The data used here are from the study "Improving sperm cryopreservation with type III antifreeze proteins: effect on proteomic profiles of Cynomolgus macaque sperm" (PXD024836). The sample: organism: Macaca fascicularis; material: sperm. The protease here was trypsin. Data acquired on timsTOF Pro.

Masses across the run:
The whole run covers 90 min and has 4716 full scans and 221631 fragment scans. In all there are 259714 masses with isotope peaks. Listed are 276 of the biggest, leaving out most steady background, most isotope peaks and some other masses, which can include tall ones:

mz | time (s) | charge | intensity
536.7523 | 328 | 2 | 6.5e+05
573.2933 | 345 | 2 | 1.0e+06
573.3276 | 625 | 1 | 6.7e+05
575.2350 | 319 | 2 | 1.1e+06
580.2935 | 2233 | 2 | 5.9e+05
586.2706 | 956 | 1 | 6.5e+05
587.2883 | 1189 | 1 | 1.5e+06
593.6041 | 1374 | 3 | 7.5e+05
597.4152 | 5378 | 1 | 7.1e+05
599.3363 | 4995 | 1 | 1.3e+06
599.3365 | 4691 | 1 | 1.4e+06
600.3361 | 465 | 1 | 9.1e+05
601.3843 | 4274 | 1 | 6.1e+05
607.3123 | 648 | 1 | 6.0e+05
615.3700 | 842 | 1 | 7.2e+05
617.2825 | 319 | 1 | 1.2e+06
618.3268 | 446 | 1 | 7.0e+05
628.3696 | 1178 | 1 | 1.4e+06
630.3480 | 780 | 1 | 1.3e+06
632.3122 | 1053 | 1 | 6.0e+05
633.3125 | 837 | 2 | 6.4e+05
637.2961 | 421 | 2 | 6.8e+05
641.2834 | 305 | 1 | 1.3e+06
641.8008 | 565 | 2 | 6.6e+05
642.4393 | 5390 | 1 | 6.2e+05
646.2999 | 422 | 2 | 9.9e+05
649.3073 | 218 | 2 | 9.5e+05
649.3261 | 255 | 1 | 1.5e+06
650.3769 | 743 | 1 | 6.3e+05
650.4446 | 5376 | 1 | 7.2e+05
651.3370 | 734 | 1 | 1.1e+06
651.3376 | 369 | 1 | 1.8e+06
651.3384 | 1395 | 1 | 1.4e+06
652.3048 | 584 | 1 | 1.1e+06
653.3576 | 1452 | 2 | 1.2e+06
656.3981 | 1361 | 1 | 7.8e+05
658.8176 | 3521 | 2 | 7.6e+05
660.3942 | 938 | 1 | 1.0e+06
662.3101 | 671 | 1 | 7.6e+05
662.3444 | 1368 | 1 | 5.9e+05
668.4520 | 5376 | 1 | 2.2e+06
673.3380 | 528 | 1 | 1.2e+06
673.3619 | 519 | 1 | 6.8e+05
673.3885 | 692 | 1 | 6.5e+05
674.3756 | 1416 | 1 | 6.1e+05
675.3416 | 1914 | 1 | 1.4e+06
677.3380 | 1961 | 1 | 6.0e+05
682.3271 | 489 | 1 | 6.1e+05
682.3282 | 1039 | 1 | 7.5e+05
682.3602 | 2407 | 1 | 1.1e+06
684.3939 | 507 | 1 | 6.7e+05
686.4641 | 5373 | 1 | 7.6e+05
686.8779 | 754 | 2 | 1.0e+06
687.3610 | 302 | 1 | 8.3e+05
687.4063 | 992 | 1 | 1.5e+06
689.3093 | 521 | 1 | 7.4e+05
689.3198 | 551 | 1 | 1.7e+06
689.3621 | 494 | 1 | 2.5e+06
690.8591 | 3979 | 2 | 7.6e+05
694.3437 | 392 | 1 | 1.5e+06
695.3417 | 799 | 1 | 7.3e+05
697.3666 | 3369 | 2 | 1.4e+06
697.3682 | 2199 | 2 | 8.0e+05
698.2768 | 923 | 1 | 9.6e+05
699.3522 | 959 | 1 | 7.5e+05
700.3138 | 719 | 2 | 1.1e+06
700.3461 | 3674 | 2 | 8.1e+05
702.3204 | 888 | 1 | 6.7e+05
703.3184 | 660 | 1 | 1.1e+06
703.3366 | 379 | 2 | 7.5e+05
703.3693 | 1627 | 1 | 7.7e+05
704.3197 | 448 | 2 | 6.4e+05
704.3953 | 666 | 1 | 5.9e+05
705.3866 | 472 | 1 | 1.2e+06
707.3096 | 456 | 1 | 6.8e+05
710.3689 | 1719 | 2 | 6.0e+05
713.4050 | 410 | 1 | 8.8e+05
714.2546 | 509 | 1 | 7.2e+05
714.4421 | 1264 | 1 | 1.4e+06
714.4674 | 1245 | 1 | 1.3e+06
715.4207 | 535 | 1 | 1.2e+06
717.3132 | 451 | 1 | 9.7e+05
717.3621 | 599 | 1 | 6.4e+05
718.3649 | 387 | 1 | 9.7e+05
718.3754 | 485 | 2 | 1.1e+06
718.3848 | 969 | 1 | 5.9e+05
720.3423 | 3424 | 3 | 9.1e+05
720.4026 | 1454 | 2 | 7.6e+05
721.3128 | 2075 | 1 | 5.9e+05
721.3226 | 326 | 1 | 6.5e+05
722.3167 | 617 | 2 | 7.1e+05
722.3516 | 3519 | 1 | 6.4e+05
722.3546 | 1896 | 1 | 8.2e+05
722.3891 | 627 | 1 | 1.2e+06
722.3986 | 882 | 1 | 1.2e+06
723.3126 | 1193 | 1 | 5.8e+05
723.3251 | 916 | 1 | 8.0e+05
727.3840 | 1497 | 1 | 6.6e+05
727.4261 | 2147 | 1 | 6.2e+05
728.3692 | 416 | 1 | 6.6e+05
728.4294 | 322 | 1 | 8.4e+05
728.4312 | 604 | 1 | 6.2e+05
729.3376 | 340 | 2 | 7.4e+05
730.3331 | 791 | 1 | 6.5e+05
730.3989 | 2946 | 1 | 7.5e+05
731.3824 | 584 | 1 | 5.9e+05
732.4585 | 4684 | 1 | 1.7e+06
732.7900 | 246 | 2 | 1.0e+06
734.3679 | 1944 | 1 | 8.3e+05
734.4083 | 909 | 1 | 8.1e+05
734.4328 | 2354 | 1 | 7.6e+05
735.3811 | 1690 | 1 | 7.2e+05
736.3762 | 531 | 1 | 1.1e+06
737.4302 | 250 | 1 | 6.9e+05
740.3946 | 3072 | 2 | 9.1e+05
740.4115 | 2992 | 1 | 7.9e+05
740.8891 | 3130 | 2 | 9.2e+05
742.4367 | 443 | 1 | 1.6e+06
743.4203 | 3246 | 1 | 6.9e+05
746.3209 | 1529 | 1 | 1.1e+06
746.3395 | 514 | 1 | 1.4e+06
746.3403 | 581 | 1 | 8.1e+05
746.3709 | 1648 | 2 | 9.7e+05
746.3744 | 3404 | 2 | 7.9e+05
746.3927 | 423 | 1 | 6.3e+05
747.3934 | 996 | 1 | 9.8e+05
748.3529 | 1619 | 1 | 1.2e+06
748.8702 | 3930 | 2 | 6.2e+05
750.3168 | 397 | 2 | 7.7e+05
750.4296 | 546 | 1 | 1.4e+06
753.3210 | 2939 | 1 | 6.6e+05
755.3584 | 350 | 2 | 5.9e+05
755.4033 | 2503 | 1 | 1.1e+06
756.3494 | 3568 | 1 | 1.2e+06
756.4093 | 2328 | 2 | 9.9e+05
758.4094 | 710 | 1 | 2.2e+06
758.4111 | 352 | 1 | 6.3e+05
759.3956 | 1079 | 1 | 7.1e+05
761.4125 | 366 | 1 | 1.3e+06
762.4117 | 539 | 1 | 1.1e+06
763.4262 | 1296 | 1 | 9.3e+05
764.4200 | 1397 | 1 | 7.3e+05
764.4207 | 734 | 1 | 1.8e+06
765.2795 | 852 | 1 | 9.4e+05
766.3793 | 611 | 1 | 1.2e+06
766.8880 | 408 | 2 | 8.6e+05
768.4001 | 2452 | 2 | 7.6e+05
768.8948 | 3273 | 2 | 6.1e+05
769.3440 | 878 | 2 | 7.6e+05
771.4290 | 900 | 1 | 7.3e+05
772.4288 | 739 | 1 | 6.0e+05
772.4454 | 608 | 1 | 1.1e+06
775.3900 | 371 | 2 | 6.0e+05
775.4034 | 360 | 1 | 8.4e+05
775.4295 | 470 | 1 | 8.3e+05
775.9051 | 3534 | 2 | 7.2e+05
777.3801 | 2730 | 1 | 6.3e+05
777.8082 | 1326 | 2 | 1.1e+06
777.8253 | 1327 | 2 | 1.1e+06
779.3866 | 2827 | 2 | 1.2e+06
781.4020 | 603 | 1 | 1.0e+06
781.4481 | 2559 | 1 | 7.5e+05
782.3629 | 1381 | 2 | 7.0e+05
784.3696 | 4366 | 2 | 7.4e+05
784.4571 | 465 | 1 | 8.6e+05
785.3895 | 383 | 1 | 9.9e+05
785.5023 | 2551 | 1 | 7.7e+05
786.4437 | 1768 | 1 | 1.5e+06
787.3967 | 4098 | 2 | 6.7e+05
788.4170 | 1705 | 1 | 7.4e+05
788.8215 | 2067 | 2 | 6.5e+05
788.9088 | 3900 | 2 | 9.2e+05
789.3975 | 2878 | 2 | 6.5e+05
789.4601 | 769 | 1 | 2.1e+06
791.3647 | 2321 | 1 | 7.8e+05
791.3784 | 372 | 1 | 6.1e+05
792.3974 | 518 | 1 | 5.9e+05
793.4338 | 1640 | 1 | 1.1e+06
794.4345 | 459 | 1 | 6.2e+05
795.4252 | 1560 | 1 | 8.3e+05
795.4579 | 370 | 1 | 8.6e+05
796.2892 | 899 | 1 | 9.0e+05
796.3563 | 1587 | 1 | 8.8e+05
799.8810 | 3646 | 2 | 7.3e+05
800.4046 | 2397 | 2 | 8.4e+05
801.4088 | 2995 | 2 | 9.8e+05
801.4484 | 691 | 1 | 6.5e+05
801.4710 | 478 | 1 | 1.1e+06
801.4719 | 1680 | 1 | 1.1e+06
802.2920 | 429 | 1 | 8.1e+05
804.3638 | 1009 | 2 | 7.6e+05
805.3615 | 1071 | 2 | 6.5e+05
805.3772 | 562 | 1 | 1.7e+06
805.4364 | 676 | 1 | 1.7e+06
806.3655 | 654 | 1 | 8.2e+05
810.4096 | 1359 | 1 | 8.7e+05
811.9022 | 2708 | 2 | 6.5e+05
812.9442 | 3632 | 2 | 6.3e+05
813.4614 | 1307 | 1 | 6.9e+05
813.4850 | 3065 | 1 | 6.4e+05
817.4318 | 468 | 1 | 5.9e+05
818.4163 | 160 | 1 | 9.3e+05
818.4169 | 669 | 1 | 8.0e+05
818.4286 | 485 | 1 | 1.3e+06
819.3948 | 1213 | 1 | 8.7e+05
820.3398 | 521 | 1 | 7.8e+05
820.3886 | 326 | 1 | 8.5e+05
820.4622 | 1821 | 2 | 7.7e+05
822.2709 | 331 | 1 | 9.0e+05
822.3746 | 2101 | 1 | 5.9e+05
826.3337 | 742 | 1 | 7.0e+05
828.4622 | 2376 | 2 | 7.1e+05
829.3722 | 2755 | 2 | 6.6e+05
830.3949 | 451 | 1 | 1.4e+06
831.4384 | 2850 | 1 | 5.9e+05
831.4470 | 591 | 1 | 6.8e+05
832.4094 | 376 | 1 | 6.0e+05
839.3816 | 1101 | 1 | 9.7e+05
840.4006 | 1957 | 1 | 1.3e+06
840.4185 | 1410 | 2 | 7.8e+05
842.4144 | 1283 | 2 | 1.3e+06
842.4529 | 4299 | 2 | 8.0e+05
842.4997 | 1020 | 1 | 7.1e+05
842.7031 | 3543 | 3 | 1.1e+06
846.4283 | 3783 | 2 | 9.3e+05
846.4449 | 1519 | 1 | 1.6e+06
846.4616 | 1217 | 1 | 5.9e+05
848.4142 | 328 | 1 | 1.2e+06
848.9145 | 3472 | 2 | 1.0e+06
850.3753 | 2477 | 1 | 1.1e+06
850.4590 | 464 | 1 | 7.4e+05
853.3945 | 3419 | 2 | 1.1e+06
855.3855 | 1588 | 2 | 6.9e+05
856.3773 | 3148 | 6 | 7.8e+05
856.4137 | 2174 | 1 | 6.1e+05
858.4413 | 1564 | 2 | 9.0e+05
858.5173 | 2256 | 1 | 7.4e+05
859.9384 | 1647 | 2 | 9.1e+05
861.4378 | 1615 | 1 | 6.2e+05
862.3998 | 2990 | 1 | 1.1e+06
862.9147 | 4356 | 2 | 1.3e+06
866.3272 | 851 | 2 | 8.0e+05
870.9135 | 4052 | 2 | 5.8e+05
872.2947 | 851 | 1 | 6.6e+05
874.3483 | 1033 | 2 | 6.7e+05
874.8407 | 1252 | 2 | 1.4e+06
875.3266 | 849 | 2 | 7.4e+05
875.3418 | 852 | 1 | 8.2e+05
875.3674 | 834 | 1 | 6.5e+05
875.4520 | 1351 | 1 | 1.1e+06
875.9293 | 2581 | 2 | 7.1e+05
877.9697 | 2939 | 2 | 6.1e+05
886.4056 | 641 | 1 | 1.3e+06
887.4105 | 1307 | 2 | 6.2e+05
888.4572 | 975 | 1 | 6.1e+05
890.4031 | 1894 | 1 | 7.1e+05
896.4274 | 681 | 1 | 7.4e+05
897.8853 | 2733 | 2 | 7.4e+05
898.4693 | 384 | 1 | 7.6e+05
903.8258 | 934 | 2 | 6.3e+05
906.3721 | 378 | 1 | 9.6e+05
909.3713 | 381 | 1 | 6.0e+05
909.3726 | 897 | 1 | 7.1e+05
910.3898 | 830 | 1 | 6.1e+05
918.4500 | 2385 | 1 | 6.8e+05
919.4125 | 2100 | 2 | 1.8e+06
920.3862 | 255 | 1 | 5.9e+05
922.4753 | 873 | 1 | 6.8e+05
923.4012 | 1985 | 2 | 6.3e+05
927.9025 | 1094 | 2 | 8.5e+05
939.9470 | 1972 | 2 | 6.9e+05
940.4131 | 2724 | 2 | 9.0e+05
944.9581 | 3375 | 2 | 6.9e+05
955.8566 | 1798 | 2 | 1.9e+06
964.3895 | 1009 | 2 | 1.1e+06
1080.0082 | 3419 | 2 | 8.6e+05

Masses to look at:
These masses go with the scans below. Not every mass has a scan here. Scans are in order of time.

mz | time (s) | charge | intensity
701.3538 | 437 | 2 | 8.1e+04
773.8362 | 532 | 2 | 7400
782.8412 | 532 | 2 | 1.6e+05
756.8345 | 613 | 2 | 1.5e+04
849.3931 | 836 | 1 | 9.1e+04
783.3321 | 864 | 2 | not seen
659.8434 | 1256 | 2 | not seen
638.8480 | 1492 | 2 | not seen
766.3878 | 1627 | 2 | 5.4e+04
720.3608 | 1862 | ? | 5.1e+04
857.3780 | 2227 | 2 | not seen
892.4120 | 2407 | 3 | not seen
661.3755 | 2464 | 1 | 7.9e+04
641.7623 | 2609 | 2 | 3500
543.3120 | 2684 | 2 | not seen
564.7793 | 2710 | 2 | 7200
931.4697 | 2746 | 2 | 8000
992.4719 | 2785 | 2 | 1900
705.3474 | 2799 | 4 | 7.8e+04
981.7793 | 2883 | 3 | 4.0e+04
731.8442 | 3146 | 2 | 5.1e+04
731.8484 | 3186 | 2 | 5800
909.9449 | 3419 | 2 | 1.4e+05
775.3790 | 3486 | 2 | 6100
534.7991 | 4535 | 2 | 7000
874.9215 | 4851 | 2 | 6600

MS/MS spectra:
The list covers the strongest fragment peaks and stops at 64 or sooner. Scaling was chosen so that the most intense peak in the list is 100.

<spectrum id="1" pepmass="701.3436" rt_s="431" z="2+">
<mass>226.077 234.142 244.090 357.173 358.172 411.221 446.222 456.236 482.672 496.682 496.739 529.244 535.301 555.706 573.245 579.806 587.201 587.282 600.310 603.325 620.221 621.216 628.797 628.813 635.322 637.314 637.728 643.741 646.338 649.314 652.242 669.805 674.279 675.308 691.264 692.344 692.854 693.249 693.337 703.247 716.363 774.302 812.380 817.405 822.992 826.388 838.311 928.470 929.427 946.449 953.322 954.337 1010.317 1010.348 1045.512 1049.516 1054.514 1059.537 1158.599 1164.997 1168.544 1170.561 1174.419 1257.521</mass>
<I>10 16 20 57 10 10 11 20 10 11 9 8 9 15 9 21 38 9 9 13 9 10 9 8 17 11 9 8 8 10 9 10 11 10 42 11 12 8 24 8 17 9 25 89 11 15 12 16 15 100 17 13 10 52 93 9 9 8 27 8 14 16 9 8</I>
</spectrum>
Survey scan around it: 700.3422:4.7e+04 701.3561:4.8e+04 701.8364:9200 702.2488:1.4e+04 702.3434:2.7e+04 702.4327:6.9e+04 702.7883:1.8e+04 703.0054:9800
Sequences that fit:
1. NEIVETNRPDSK [99%]
Fragment annotation: y8 946.449, y9 1045.512, y7 817.405, b3 357.173, y10 1158.599, y10^2 579.806, b2 244.090, b4 456.236, y6 716.363, y11-18^2 635.322, y2 234.142, y8-17 929.427, b10 1168.544, prec-18^2 692.344, y4 446.222, b2-18 226.077

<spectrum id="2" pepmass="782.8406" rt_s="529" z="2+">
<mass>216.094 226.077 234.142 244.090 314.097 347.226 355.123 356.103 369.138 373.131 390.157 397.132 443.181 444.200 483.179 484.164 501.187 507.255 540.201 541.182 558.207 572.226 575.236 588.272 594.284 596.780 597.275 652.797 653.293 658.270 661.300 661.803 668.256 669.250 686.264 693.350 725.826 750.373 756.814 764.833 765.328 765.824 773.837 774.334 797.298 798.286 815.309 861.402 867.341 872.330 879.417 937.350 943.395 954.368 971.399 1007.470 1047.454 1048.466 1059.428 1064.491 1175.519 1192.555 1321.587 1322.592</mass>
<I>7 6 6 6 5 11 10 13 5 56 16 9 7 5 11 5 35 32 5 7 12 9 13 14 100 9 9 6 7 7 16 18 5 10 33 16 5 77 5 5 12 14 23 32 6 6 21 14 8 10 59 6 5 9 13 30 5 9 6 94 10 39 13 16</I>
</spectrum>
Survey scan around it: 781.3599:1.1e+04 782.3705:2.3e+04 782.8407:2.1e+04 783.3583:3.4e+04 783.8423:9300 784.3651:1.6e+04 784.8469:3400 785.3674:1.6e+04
Sequences that fit:
1. NEEQGQEGVSC[+57.0215]LSK [99%]
Fragment annotation: y5 594.284, y10 1064.491, y7 750.373, y8 879.417, b3 373.131, y11 1192.555, b4 501.187, b6 686.264, y4 507.255, prec-17^2 774.334, y9 1007.470, prec-18^2 773.837, b7 815.309, y12^2 iso1 661.803, y12 iso1 1322.592, y12^2 661.300, y6 693.350, y11-17^2 588.272, y8-18 861.402, b9 971.399, y12 1321.587, b3-17 356.103, b5 558.207, b4-18 483.179, y3 347.226, b8 872.330, y11-17 1175.519, b3-18 355.123, b9-17 954.368, y11^2 596.780, a2 216.094, int(EQGQ) 443.181, b5-17 541.182, a6 658.270, b2 244.090, b7-17 798.286, b2-18 226.077, y2 234.142, b7-18 797.298, y10-17 1047.454, a9 943.395, y13^2 725.826, b5-18 540.201, b4-17 484.164, b6-18 668.256

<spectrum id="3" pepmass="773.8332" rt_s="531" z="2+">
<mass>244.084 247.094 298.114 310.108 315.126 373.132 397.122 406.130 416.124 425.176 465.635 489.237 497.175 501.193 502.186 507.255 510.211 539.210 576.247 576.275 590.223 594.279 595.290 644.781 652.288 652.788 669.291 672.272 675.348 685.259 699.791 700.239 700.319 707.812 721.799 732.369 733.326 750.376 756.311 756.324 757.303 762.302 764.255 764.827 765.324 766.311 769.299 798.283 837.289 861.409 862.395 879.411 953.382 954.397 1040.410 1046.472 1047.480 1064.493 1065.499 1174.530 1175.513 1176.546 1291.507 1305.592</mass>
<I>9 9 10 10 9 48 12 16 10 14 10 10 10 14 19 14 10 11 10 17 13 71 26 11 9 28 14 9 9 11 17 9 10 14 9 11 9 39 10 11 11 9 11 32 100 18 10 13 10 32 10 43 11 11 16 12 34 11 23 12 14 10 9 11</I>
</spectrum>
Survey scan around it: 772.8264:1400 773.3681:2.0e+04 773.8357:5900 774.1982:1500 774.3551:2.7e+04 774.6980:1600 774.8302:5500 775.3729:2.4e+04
Sequences that fit: not identified

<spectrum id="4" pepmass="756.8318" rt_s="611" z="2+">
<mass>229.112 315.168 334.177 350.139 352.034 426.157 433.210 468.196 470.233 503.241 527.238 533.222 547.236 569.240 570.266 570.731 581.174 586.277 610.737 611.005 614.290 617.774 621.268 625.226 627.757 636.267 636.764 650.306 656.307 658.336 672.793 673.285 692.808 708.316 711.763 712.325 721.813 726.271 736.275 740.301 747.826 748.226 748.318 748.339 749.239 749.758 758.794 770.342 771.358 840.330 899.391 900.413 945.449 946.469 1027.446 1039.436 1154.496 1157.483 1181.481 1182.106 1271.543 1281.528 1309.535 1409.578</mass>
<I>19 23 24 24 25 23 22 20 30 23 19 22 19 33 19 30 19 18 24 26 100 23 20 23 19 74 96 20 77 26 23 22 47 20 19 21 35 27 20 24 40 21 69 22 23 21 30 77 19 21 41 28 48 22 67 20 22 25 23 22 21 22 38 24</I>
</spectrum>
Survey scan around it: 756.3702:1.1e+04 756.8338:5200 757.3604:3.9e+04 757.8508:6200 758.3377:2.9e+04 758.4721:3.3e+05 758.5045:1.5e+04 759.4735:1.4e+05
Sequences that fit:
1. AGIDEQENWHEGK [99%]
Fragment annotation: y10^2 iso1 636.764, y5 656.307, y6 770.342, y10^2 636.267, prec-17^2 748.318, y8 1027.446, y11^2 692.808, y7 899.391, prec-18^2 747.826, b11 1309.535, y4 470.233, y3-18 315.168, y10 1271.543, y12-18^2 712.325, b8-17 840.330, y10-17^2 627.757

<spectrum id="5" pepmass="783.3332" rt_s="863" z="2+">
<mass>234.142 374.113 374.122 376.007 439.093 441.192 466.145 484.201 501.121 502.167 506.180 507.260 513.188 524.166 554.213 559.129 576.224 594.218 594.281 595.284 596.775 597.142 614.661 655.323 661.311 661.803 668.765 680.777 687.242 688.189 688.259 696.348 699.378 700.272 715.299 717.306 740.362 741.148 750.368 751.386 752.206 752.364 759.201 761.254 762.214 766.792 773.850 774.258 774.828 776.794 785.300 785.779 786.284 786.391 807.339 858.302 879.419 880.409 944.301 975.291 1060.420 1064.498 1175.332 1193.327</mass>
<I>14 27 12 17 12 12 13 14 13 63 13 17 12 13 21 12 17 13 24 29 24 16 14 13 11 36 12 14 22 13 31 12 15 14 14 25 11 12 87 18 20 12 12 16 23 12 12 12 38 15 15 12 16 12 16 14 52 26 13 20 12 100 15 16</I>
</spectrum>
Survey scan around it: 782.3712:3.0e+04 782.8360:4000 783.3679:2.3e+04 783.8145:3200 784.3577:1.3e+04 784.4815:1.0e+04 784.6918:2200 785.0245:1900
Compared with scan 2, this peptide measures about 0.99 Da heavier. The peaks in common include scan 2's y2, y4, y5, y7, y8, y10, y11^2 and y12^2. Shifted by that mass: that scan's b3 to 374.122, b4 to 502.167, b6 to 687.242.
Sequences that fit:
1. N[+0.9840]EEQGQEGVSC[+57.0215]LSK [95%]
Fragment annotation: y10 1064.498, y7 750.368, b4 502.167, y8 879.419, prec-17^2 774.828, y13-17^2 717.306, y11^2 596.775, y5 594.281, b6 687.242, y4 507.260, y2 234.142, b3 374.122, y12^2 661.311

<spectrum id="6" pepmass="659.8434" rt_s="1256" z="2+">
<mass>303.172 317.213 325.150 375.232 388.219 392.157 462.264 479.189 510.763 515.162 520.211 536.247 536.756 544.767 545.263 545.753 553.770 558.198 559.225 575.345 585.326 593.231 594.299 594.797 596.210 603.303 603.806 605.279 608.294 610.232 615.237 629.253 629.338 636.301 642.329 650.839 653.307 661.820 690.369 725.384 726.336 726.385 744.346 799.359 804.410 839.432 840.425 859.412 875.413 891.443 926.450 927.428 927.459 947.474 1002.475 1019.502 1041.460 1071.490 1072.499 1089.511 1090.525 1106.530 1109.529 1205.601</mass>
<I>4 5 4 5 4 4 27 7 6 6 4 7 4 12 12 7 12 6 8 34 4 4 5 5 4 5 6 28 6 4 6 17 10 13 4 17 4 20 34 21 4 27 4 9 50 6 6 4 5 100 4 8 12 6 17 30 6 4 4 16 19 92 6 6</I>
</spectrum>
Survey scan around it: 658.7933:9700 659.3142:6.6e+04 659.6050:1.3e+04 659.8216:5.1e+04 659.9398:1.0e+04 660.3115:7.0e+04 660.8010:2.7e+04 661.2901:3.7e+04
Sequences that fit:
1. LVSQSNDLSSLR [99%]
Fragment annotation: y8 891.443, y10 1106.530, y7 804.410, y5 575.345, y6 690.369, y9 1019.502, y4 462.264, prec-18^2 650.839, y9-17 1002.475, y10-17 1089.511, y10-17^2 545.263, y10^2 553.770, y10-18^2 544.767, b9-17 927.428, y11 1205.601, y11^2 iso1 603.806, y3 375.232, y11-17^2 594.797, y11-18^2 594.299, y11^2 603.303, b9-18 926.450, b7 744.346, b7-18 726.336

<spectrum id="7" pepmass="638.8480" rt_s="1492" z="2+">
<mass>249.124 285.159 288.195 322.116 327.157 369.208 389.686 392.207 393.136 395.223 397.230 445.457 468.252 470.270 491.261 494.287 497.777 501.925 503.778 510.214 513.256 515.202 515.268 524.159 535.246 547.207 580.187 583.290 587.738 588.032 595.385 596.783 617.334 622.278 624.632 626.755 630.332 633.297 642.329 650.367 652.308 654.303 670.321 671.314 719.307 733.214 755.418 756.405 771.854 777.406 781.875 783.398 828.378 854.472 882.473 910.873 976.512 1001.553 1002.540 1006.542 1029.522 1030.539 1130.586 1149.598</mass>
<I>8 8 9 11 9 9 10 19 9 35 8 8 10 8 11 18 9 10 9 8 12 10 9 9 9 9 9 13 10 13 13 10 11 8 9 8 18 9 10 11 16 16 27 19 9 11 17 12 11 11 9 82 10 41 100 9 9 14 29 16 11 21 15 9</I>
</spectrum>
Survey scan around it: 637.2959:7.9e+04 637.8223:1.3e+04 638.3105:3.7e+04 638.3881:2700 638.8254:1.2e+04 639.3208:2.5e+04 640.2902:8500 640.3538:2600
Sequences that fit:
1. NRPTNSIVFTK [99%]
Fragment annotation: b8 882.473, b7 783.398, a8 854.472, y3 395.223, b6 670.321, b7^2 392.207, prec-17^2 630.332, y9 1006.542, b6-18 652.308, b10 1130.586, b5 583.290, a6 642.329, y9^2 503.778, b9^2 515.268

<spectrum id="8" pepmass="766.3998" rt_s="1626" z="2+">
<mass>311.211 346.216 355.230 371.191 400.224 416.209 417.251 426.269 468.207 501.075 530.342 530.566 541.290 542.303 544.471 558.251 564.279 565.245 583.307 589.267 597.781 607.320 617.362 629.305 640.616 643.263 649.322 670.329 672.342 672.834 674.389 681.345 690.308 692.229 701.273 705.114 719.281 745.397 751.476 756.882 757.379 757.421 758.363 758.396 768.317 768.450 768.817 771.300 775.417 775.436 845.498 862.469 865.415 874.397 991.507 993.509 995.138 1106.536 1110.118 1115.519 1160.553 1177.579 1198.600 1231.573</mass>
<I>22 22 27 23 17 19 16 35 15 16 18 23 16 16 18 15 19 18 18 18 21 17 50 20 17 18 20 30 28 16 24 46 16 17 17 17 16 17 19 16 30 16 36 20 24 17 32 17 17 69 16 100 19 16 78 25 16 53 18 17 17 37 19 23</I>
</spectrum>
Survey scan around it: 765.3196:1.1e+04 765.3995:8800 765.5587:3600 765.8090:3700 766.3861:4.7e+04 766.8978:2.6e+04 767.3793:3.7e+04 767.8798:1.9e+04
Sequences that fit:
1. GILAADESTGSIAK[+43.0058]R [90%]
Fragment annotation: y8 862.469, y9 991.507, y7 775.436, y10 1106.536, y5 617.362, y13^2 681.345, y11 1177.579, b5 426.269, b7 670.329, b8 757.379, y13-18^2 672.342, b4 355.230, y6 674.389, int(LAAD) 371.191, y12-17 1231.573, y2 346.216, y7-17 758.396, y4 530.342, y3-17 400.224, y11-17 1160.553, y13-17^2 672.834, b6 541.290, y7-18 757.421, y3 417.251

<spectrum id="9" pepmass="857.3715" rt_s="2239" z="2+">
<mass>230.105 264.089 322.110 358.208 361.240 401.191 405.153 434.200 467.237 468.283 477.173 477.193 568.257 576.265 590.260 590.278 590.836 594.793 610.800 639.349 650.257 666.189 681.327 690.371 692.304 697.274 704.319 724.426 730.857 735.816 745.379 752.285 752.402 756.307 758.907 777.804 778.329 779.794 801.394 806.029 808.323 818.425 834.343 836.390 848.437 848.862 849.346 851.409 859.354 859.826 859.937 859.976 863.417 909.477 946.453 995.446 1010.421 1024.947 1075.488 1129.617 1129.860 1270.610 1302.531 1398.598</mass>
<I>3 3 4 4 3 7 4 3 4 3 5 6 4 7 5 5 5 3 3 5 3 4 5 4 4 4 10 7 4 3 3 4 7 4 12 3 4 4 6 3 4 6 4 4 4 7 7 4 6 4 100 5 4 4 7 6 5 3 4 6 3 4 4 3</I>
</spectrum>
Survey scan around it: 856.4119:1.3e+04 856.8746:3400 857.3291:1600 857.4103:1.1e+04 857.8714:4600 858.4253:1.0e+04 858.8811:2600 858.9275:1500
Sequences that fit:
1. PFAC[+57.0215]YEEIQSQADR [55%]
Fragment annotation: y6 704.319, y8 946.453, y5 576.265, prec-17^2 848.862, b8 1010.421, y9 1075.488, y11 1398.598

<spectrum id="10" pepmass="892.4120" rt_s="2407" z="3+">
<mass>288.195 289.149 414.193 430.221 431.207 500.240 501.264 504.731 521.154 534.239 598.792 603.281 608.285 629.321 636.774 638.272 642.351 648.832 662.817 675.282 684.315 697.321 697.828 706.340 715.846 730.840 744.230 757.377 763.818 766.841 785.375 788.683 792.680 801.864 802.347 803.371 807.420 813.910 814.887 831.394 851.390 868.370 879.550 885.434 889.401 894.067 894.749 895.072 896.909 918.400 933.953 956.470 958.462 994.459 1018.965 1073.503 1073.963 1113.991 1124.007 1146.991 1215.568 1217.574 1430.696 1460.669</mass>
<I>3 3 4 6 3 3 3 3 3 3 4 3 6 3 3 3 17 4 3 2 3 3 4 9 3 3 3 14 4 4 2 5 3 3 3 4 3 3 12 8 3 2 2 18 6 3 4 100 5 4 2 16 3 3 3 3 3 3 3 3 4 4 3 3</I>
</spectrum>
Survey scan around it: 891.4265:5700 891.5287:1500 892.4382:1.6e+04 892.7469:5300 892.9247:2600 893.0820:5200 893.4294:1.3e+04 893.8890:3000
Sequences that fit:
1. STGALGTTDNPSGSTIC[+57.0215]VAQDPEQLR [60%]
Fragment annotation: y7 885.434, y5 642.351, y8 956.470, y6 757.377, y12-18^2 706.340, y10^2 608.285, b5 430.221, y10 1215.568, int(VAQD) 414.193, b10 918.400, b16 1460.669

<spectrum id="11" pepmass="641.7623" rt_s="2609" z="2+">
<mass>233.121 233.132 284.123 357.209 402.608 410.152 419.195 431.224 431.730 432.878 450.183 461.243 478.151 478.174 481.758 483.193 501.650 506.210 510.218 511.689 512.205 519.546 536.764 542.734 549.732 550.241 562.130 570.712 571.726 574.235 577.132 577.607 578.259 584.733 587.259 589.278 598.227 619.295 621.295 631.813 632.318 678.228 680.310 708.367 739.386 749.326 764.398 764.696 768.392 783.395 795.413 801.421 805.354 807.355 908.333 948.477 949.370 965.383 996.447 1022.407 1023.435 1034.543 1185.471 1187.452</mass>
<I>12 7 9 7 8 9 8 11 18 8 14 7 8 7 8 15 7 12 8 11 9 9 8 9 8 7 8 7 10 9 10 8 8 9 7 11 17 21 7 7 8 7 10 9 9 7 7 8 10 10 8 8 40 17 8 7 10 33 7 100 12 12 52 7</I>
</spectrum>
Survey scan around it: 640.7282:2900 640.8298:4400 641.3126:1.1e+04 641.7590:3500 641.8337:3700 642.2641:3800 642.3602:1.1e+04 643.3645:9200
Sequences that fit:
1. PYGC[+57.0215]GEQNMAR [99%]
Fragment annotation: y9 1022.407, y10 1185.471, y7 805.354, y8 965.383, y5 619.295, y8^2 483.193, y10-17^2 584.733, b4 478.174, a2 233.132

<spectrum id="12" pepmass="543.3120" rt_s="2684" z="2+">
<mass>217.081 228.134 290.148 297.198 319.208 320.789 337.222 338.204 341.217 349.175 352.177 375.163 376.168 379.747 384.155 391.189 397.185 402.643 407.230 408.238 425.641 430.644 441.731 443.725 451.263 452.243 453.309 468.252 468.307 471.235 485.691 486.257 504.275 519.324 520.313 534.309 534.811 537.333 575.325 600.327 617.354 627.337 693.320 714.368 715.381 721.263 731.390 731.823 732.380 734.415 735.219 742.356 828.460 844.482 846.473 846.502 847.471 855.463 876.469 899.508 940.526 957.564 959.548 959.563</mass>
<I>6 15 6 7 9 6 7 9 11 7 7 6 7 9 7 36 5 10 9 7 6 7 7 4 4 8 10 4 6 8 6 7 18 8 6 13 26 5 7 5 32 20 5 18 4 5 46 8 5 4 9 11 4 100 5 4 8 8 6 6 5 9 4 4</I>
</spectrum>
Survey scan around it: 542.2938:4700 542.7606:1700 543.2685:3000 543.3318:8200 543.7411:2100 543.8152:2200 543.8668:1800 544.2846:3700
Sequences that fit:
1. QILNLLTDR [99%]
Fragment annotation: y7 844.482, y6 731.390, y3 391.189, y5 617.354, prec-17^2 534.811, y4 504.275, y6-17 714.368, int(LN) 228.134, prec-18^2 534.309, int(ILN) 341.217, b3-17 338.204, y8 957.564, b4-17 452.243, y4-18 486.257, b3-18 337.222, int(TD) 217.081, y2 290.148, y8-17 940.526, y5-17 600.327, b4-18 451.263

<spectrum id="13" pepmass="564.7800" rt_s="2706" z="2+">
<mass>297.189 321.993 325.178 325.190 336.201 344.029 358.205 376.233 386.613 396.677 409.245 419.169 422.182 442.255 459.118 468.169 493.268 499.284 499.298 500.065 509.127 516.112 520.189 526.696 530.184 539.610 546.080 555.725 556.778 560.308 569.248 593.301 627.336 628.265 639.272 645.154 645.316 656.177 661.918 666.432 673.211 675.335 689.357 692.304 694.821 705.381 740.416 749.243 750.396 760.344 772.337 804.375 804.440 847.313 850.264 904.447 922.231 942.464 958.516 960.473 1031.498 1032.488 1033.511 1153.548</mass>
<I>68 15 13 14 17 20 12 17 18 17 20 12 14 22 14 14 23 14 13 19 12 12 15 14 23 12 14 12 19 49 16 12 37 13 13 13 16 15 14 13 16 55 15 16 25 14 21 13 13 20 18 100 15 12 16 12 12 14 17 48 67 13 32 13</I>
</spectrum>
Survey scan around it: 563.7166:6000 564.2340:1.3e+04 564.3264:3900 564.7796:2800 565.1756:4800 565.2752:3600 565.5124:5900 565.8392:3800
Sequences that fit:
1. PAGVEDGQTVR [99%]
Fragment annotation: y7 804.375, y10 1031.498, y6 675.335, y5 560.308, y9 960.473, b6 569.248, y9-18 942.464, y3-17 358.205

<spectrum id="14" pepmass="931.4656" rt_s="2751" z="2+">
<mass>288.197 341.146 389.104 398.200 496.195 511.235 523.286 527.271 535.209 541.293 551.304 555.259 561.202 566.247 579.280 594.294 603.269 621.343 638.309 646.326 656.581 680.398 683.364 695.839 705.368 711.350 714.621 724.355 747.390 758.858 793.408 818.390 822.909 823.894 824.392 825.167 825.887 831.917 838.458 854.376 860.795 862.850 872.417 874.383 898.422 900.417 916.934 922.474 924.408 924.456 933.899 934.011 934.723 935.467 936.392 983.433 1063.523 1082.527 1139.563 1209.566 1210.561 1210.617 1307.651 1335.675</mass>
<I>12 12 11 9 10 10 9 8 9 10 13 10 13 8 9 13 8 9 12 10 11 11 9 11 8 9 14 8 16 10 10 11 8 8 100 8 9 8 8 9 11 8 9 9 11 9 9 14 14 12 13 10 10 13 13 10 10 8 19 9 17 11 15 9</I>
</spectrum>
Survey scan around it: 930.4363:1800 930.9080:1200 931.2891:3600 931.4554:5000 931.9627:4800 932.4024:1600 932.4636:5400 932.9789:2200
Sequences that fit:
1. TLPENPAGFTSTATADLR [90%]
Fragment annotation: y16^2 824.392, y11 1139.563, y7 747.390, y13 1307.651, prec-18^2 922.474, y9 935.467, y2 288.197, y12 1210.617, y17-17^2 872.417, y14^2 711.350, int(PENPAG) 566.247, b7-18 705.368, y10 1082.527

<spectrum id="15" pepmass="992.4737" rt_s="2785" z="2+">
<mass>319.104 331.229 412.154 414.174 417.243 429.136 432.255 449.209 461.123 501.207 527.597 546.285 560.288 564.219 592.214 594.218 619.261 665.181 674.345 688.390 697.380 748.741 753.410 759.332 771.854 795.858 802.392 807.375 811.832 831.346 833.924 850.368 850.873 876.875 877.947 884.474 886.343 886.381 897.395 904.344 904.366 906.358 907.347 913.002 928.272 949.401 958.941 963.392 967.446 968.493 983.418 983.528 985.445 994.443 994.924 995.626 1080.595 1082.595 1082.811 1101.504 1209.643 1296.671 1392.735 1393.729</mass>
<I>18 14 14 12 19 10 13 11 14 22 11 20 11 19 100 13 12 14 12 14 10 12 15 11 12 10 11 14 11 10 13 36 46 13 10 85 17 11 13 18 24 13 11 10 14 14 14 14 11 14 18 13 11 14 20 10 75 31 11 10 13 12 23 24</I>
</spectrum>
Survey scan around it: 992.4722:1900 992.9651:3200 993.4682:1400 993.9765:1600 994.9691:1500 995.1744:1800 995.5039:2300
Sequences that fit:
1. C[+57.0215]ASC[+57.0215]LPSQPVPIQELER [99%]
Fragment annotation: b5 592.214, y7 884.474, y9 1080.595, b8 904.366, y12 iso1 1393.729, y12 1392.735, y4 546.285, y3 417.243, a5 564.219, b3 319.104, b8-18 886.343, y13^2 753.410, b4-18 461.123, y8 983.528, y5 674.345

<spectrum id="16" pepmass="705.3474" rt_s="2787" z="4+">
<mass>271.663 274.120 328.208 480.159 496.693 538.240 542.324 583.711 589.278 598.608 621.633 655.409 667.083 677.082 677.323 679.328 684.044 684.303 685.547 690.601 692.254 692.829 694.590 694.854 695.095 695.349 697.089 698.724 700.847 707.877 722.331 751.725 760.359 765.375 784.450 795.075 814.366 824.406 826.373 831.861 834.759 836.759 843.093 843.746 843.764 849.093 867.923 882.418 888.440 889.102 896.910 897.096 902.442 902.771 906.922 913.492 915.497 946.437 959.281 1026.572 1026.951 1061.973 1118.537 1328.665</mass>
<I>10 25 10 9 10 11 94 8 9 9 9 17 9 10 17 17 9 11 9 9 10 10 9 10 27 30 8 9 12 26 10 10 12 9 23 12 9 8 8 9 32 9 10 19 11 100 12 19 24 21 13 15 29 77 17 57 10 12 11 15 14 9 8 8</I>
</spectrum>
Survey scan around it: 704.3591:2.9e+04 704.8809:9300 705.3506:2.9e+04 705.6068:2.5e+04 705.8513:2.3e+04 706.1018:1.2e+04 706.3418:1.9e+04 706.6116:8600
Sequences that fit:
1. LC[+57.0215]YSSDHEK[+43.0058]LKPQYLEELPGQLK [25%]
2. LC[+57.0215]YSSDHEKLK[+43.0058]PQYLEELPGQLK [10%]
Fragment annotation for the first candidate: y21^3 849.093, y5 542.324, y22^3 iso1 902.771, y8 913.492, y22^3 902.442, y12^2 707.877, b2 274.120, y7 784.450, y6 655.409, y9 1026.572, b14^2 896.910, prec-18^4 700.847, y22^4 677.082, b8^2 496.693, y5^2 271.663, y6^2 328.208

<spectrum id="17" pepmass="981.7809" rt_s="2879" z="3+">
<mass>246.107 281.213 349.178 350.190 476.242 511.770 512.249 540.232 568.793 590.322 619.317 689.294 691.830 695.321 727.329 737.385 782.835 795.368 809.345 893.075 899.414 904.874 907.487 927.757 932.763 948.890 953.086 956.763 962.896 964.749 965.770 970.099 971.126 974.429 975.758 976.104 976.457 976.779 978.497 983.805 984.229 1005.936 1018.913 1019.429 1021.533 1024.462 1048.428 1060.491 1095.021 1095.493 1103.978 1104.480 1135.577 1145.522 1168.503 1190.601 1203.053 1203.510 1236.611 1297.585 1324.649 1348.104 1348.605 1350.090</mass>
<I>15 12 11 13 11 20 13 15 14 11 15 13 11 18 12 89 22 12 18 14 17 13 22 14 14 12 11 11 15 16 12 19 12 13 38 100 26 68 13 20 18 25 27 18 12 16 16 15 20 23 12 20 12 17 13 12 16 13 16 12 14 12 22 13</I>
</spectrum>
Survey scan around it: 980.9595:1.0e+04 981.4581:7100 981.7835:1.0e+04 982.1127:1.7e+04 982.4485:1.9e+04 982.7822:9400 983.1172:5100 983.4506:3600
Sequences that fit:
1. FTSGFNTAAVDHEADGSTNNGIFQISSR [90%]
Fragment annotation: prec-17^3 976.104, y6 737.385, prec-18^3 975.758, b20^2 1018.913, y26^2 iso1 1348.605, y8 907.487, y21^2 1095.021, b22^2 iso1 1104.480, b8-17 809.345, y22^2 1145.522, y11 1236.611, int(TSG) 246.107, b5 540.232, b23-18^2 1168.503, b13^2 689.294, b18^2 904.874, y18^2 974.429, y10 1135.577, y9 1021.533, y26^2 1348.104, b22^2 1103.978, y3 349.178, int(FQIS) 476.242, y5 590.322

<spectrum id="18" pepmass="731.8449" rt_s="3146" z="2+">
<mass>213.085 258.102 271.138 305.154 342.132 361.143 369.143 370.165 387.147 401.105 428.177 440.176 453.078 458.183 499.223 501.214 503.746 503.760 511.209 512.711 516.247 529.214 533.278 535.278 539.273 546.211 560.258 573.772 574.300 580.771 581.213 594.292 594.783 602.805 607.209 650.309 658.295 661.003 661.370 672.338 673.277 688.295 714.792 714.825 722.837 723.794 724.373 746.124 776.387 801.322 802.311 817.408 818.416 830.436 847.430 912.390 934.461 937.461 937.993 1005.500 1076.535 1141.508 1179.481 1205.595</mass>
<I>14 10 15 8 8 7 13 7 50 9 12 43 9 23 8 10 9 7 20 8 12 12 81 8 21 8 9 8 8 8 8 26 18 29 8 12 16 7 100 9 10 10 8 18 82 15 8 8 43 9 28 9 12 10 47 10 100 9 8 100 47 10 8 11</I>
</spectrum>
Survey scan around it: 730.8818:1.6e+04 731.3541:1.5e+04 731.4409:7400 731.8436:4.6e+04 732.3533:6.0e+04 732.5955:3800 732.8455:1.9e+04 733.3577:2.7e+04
Sequences that fit:
1. EEQAASADKPNFR [99%]
Fragment annotation: y9 1005.500, y5 661.370, y8 934.461, prec-18^2 722.837, y4 533.278, b3 387.147, y7 847.430, y10 1076.535, b4-18 440.176, y6 776.387, y11^2 602.805, b8 802.311, y11-17^2 594.292, b4 458.183, b5-18 511.209, int(QAA) 271.138, y4-17 516.247, b5 529.214, b9-18 912.390, b11 1141.508, y2-17 305.154

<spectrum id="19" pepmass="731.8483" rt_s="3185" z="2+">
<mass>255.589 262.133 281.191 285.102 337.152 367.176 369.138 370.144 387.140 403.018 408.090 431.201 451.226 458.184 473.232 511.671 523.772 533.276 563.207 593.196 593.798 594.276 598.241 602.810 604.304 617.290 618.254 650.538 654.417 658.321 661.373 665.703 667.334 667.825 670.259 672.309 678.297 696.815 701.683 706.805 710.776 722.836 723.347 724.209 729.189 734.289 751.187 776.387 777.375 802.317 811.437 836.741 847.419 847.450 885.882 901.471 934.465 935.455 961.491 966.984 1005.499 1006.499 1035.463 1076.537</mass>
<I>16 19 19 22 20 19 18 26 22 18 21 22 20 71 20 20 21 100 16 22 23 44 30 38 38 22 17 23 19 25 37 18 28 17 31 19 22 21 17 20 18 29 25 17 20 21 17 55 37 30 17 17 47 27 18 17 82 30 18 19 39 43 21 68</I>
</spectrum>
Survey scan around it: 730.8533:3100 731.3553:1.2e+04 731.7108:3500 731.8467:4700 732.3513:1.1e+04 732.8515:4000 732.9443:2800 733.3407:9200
Same precursor as scan 18. Shared peaks include that scan's b8, y4, y5, y6, y8, y9, y10 and y11^2.
Sequences that fit:
1. EEQAASADKPNFR [90%]
Fragment annotation: y4 533.276, y8 934.465, b4 458.184, y10 1076.537, y6 776.387, y9 iso1 1006.499, y9 1005.499, y11^2 602.810, y5 661.373, b7-17 670.259, b8 802.317, b6-18 598.241, prec-18^2 722.836, y12^2 667.334, y7 847.450, y12-18^2 658.321, y11-18^2 593.798, b3 387.140, b3-18 369.138

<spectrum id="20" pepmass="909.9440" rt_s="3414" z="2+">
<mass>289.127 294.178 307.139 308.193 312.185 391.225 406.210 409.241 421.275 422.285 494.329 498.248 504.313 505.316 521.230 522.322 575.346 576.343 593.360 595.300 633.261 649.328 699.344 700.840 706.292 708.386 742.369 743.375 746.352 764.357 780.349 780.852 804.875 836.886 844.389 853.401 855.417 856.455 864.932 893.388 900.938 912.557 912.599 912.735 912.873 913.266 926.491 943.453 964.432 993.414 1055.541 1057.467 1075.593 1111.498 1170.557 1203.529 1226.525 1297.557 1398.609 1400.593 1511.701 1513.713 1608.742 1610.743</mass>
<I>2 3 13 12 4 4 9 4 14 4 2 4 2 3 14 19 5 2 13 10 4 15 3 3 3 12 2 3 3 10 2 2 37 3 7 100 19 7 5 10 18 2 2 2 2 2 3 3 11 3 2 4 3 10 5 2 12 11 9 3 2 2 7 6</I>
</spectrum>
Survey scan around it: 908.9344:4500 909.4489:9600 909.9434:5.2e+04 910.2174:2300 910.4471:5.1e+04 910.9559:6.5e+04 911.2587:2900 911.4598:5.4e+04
Sequences that fit:
1. LPPLTADFAEDKDVC[+57.0215]K [99%]
Fragment annotation: y15^2 853.401, y14^2 804.875, b5 522.322, prec-18^2 900.938, y5 649.328, b4 421.275, y4 521.230, b6 593.360, y2 307.139, y10 1226.525, b3 308.193, b7 708.386, y8 964.432, y11 1297.557, int(PPLTAD) 595.300, y7 893.388, y6 764.357, y9 1111.498, y12 1398.609, y3 406.210, y15-18^2 844.389, y14 1608.742, b11 1170.557, b6-18 575.346, int(PLTAD) 498.248, int(PPLT) 409.241, y6-18 746.352, b15^2 836.886, b9 926.491, y13 1511.701, b5-18 504.313, b10 1055.541, a5 494.329

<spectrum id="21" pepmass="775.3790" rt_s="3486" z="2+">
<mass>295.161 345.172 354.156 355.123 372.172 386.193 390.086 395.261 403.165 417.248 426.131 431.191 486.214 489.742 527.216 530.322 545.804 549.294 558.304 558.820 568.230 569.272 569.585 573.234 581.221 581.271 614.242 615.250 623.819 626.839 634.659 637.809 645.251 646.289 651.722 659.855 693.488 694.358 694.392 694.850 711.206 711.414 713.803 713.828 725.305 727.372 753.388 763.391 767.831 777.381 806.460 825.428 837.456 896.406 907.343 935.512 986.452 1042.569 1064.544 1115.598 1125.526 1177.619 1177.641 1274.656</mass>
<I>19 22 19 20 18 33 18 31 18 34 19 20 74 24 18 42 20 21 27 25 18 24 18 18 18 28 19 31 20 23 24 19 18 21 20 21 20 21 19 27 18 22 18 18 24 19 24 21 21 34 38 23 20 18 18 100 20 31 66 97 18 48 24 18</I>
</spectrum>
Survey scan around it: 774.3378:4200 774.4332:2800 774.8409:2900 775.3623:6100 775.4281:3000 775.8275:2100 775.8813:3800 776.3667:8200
Sequences that fit:
1. NEELEELYLLER [90%]
Fragment annotation: y7 935.512, b4 486.214, y8 1064.544, y4 530.322, y6 806.460, y3 417.248, b5 615.250, y9 1177.641, b3-18 355.123, int(EEL) 372.172

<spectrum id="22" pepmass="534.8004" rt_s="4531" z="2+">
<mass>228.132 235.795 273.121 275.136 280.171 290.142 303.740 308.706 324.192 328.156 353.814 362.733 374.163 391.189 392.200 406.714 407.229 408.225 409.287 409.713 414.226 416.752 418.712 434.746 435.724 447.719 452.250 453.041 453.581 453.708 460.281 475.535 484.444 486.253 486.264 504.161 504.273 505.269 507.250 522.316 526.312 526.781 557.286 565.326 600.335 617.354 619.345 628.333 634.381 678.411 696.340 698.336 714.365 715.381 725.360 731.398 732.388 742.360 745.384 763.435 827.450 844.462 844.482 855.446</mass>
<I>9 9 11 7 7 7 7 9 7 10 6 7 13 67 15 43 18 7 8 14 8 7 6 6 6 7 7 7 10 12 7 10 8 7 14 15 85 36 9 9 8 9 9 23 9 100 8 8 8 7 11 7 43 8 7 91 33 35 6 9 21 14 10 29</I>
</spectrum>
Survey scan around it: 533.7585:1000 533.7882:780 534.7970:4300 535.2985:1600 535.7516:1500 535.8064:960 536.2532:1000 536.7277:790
Against scan 12, the neutral mass is about 17.02 Da lighter. The peaks in common include that scan's y2, y3, y4, y5, y6 and y7.
Sequences that fit:
1. [-17.0265]-QILNLLTDR [99%]
Fragment annotation: y5 617.354, y6 731.398, y4 504.273, y3 391.189, y6-17 714.365, b5 565.326, y7-17 827.450, y4-18 486.264, y3-17 374.163, y7 844.482, y5-17 600.335, int(LN) 228.132, y7-17^2 414.226, b6 678.411, b4 452.250, y2 290.142

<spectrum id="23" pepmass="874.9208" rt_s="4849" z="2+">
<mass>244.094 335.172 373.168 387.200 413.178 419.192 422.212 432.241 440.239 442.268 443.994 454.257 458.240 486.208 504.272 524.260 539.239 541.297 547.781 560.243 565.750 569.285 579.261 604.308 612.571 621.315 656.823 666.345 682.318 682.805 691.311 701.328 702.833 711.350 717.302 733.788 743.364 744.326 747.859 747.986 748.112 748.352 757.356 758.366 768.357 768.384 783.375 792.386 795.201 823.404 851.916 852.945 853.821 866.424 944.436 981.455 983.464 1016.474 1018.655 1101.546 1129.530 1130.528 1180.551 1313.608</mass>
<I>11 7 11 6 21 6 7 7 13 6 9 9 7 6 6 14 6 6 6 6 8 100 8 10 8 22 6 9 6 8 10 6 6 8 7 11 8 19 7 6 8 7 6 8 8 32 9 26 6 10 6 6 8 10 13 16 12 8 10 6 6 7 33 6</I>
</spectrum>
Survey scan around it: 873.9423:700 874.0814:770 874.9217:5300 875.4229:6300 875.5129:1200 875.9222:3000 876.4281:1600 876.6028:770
Sequences that fit:
1. DKEPVPWEFPSSLAF [99%]
Fragment annotation: b5 569.285, y10 1180.551, y7 768.384, b14^2 792.386, y6 621.315, int(PWE) 413.178, int(PWEFPS) 744.326, b8 981.455, y5 524.260, b3 373.168, prec-17^2 866.424, b12-18^2 691.311, b6 666.345, b14-18^2 783.375, b13-17^2 748.352, b13-18^2 747.859, int(PWEF) 560.243

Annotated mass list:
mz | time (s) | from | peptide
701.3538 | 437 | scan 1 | NEIVETNRPDSK
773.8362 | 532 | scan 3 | unassigned
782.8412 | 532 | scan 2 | NEEQGQEGVSC[+57.0215]LSK
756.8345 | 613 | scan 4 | AGIDEQENWHEGK
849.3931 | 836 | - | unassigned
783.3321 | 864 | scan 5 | N[+0.9840]EEQGQEGVSC[+57.0215]LSK
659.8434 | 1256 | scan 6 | LVSQSNDLSSLR
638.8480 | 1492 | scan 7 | NRPTNSIVFTK
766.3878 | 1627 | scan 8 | GILAADESTGSIAK[+43.0058]R
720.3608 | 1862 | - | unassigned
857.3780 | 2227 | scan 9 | PFAC[+57.0215]YEEIQSQADR (uncertain)
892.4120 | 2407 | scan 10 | STGALGTTDNPSGSTIC[+57.0215]VAQDPEQLR (uncertain)
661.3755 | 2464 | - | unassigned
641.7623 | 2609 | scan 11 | PYGC[+57.0215]GEQNMAR
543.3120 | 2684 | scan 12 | QILNLLTDR
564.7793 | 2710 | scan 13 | PAGVEDGQTVR
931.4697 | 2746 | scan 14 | TLPENPAGFTSTATADLR
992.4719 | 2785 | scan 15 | C[+57.0215]ASC[+57.0215]LPSQPVPIQELER
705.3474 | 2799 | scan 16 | LC[+57.0215]YSSDHEK[+43.0058]LKPQYLEELPGQLK (only a guess)
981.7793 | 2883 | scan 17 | FTSGFNTAAVDHEADGSTNNGIFQISSR
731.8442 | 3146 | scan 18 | EEQAASADKPNFR
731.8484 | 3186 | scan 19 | EEQAASADKPNFR
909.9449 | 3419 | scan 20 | LPPLTADFAEDKDVC[+57.0215]K
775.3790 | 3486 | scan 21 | NEELEELYLLER
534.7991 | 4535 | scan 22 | [-17.0265]-QILNLLTDR
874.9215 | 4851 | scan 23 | DKEPVPWEFPSSLAF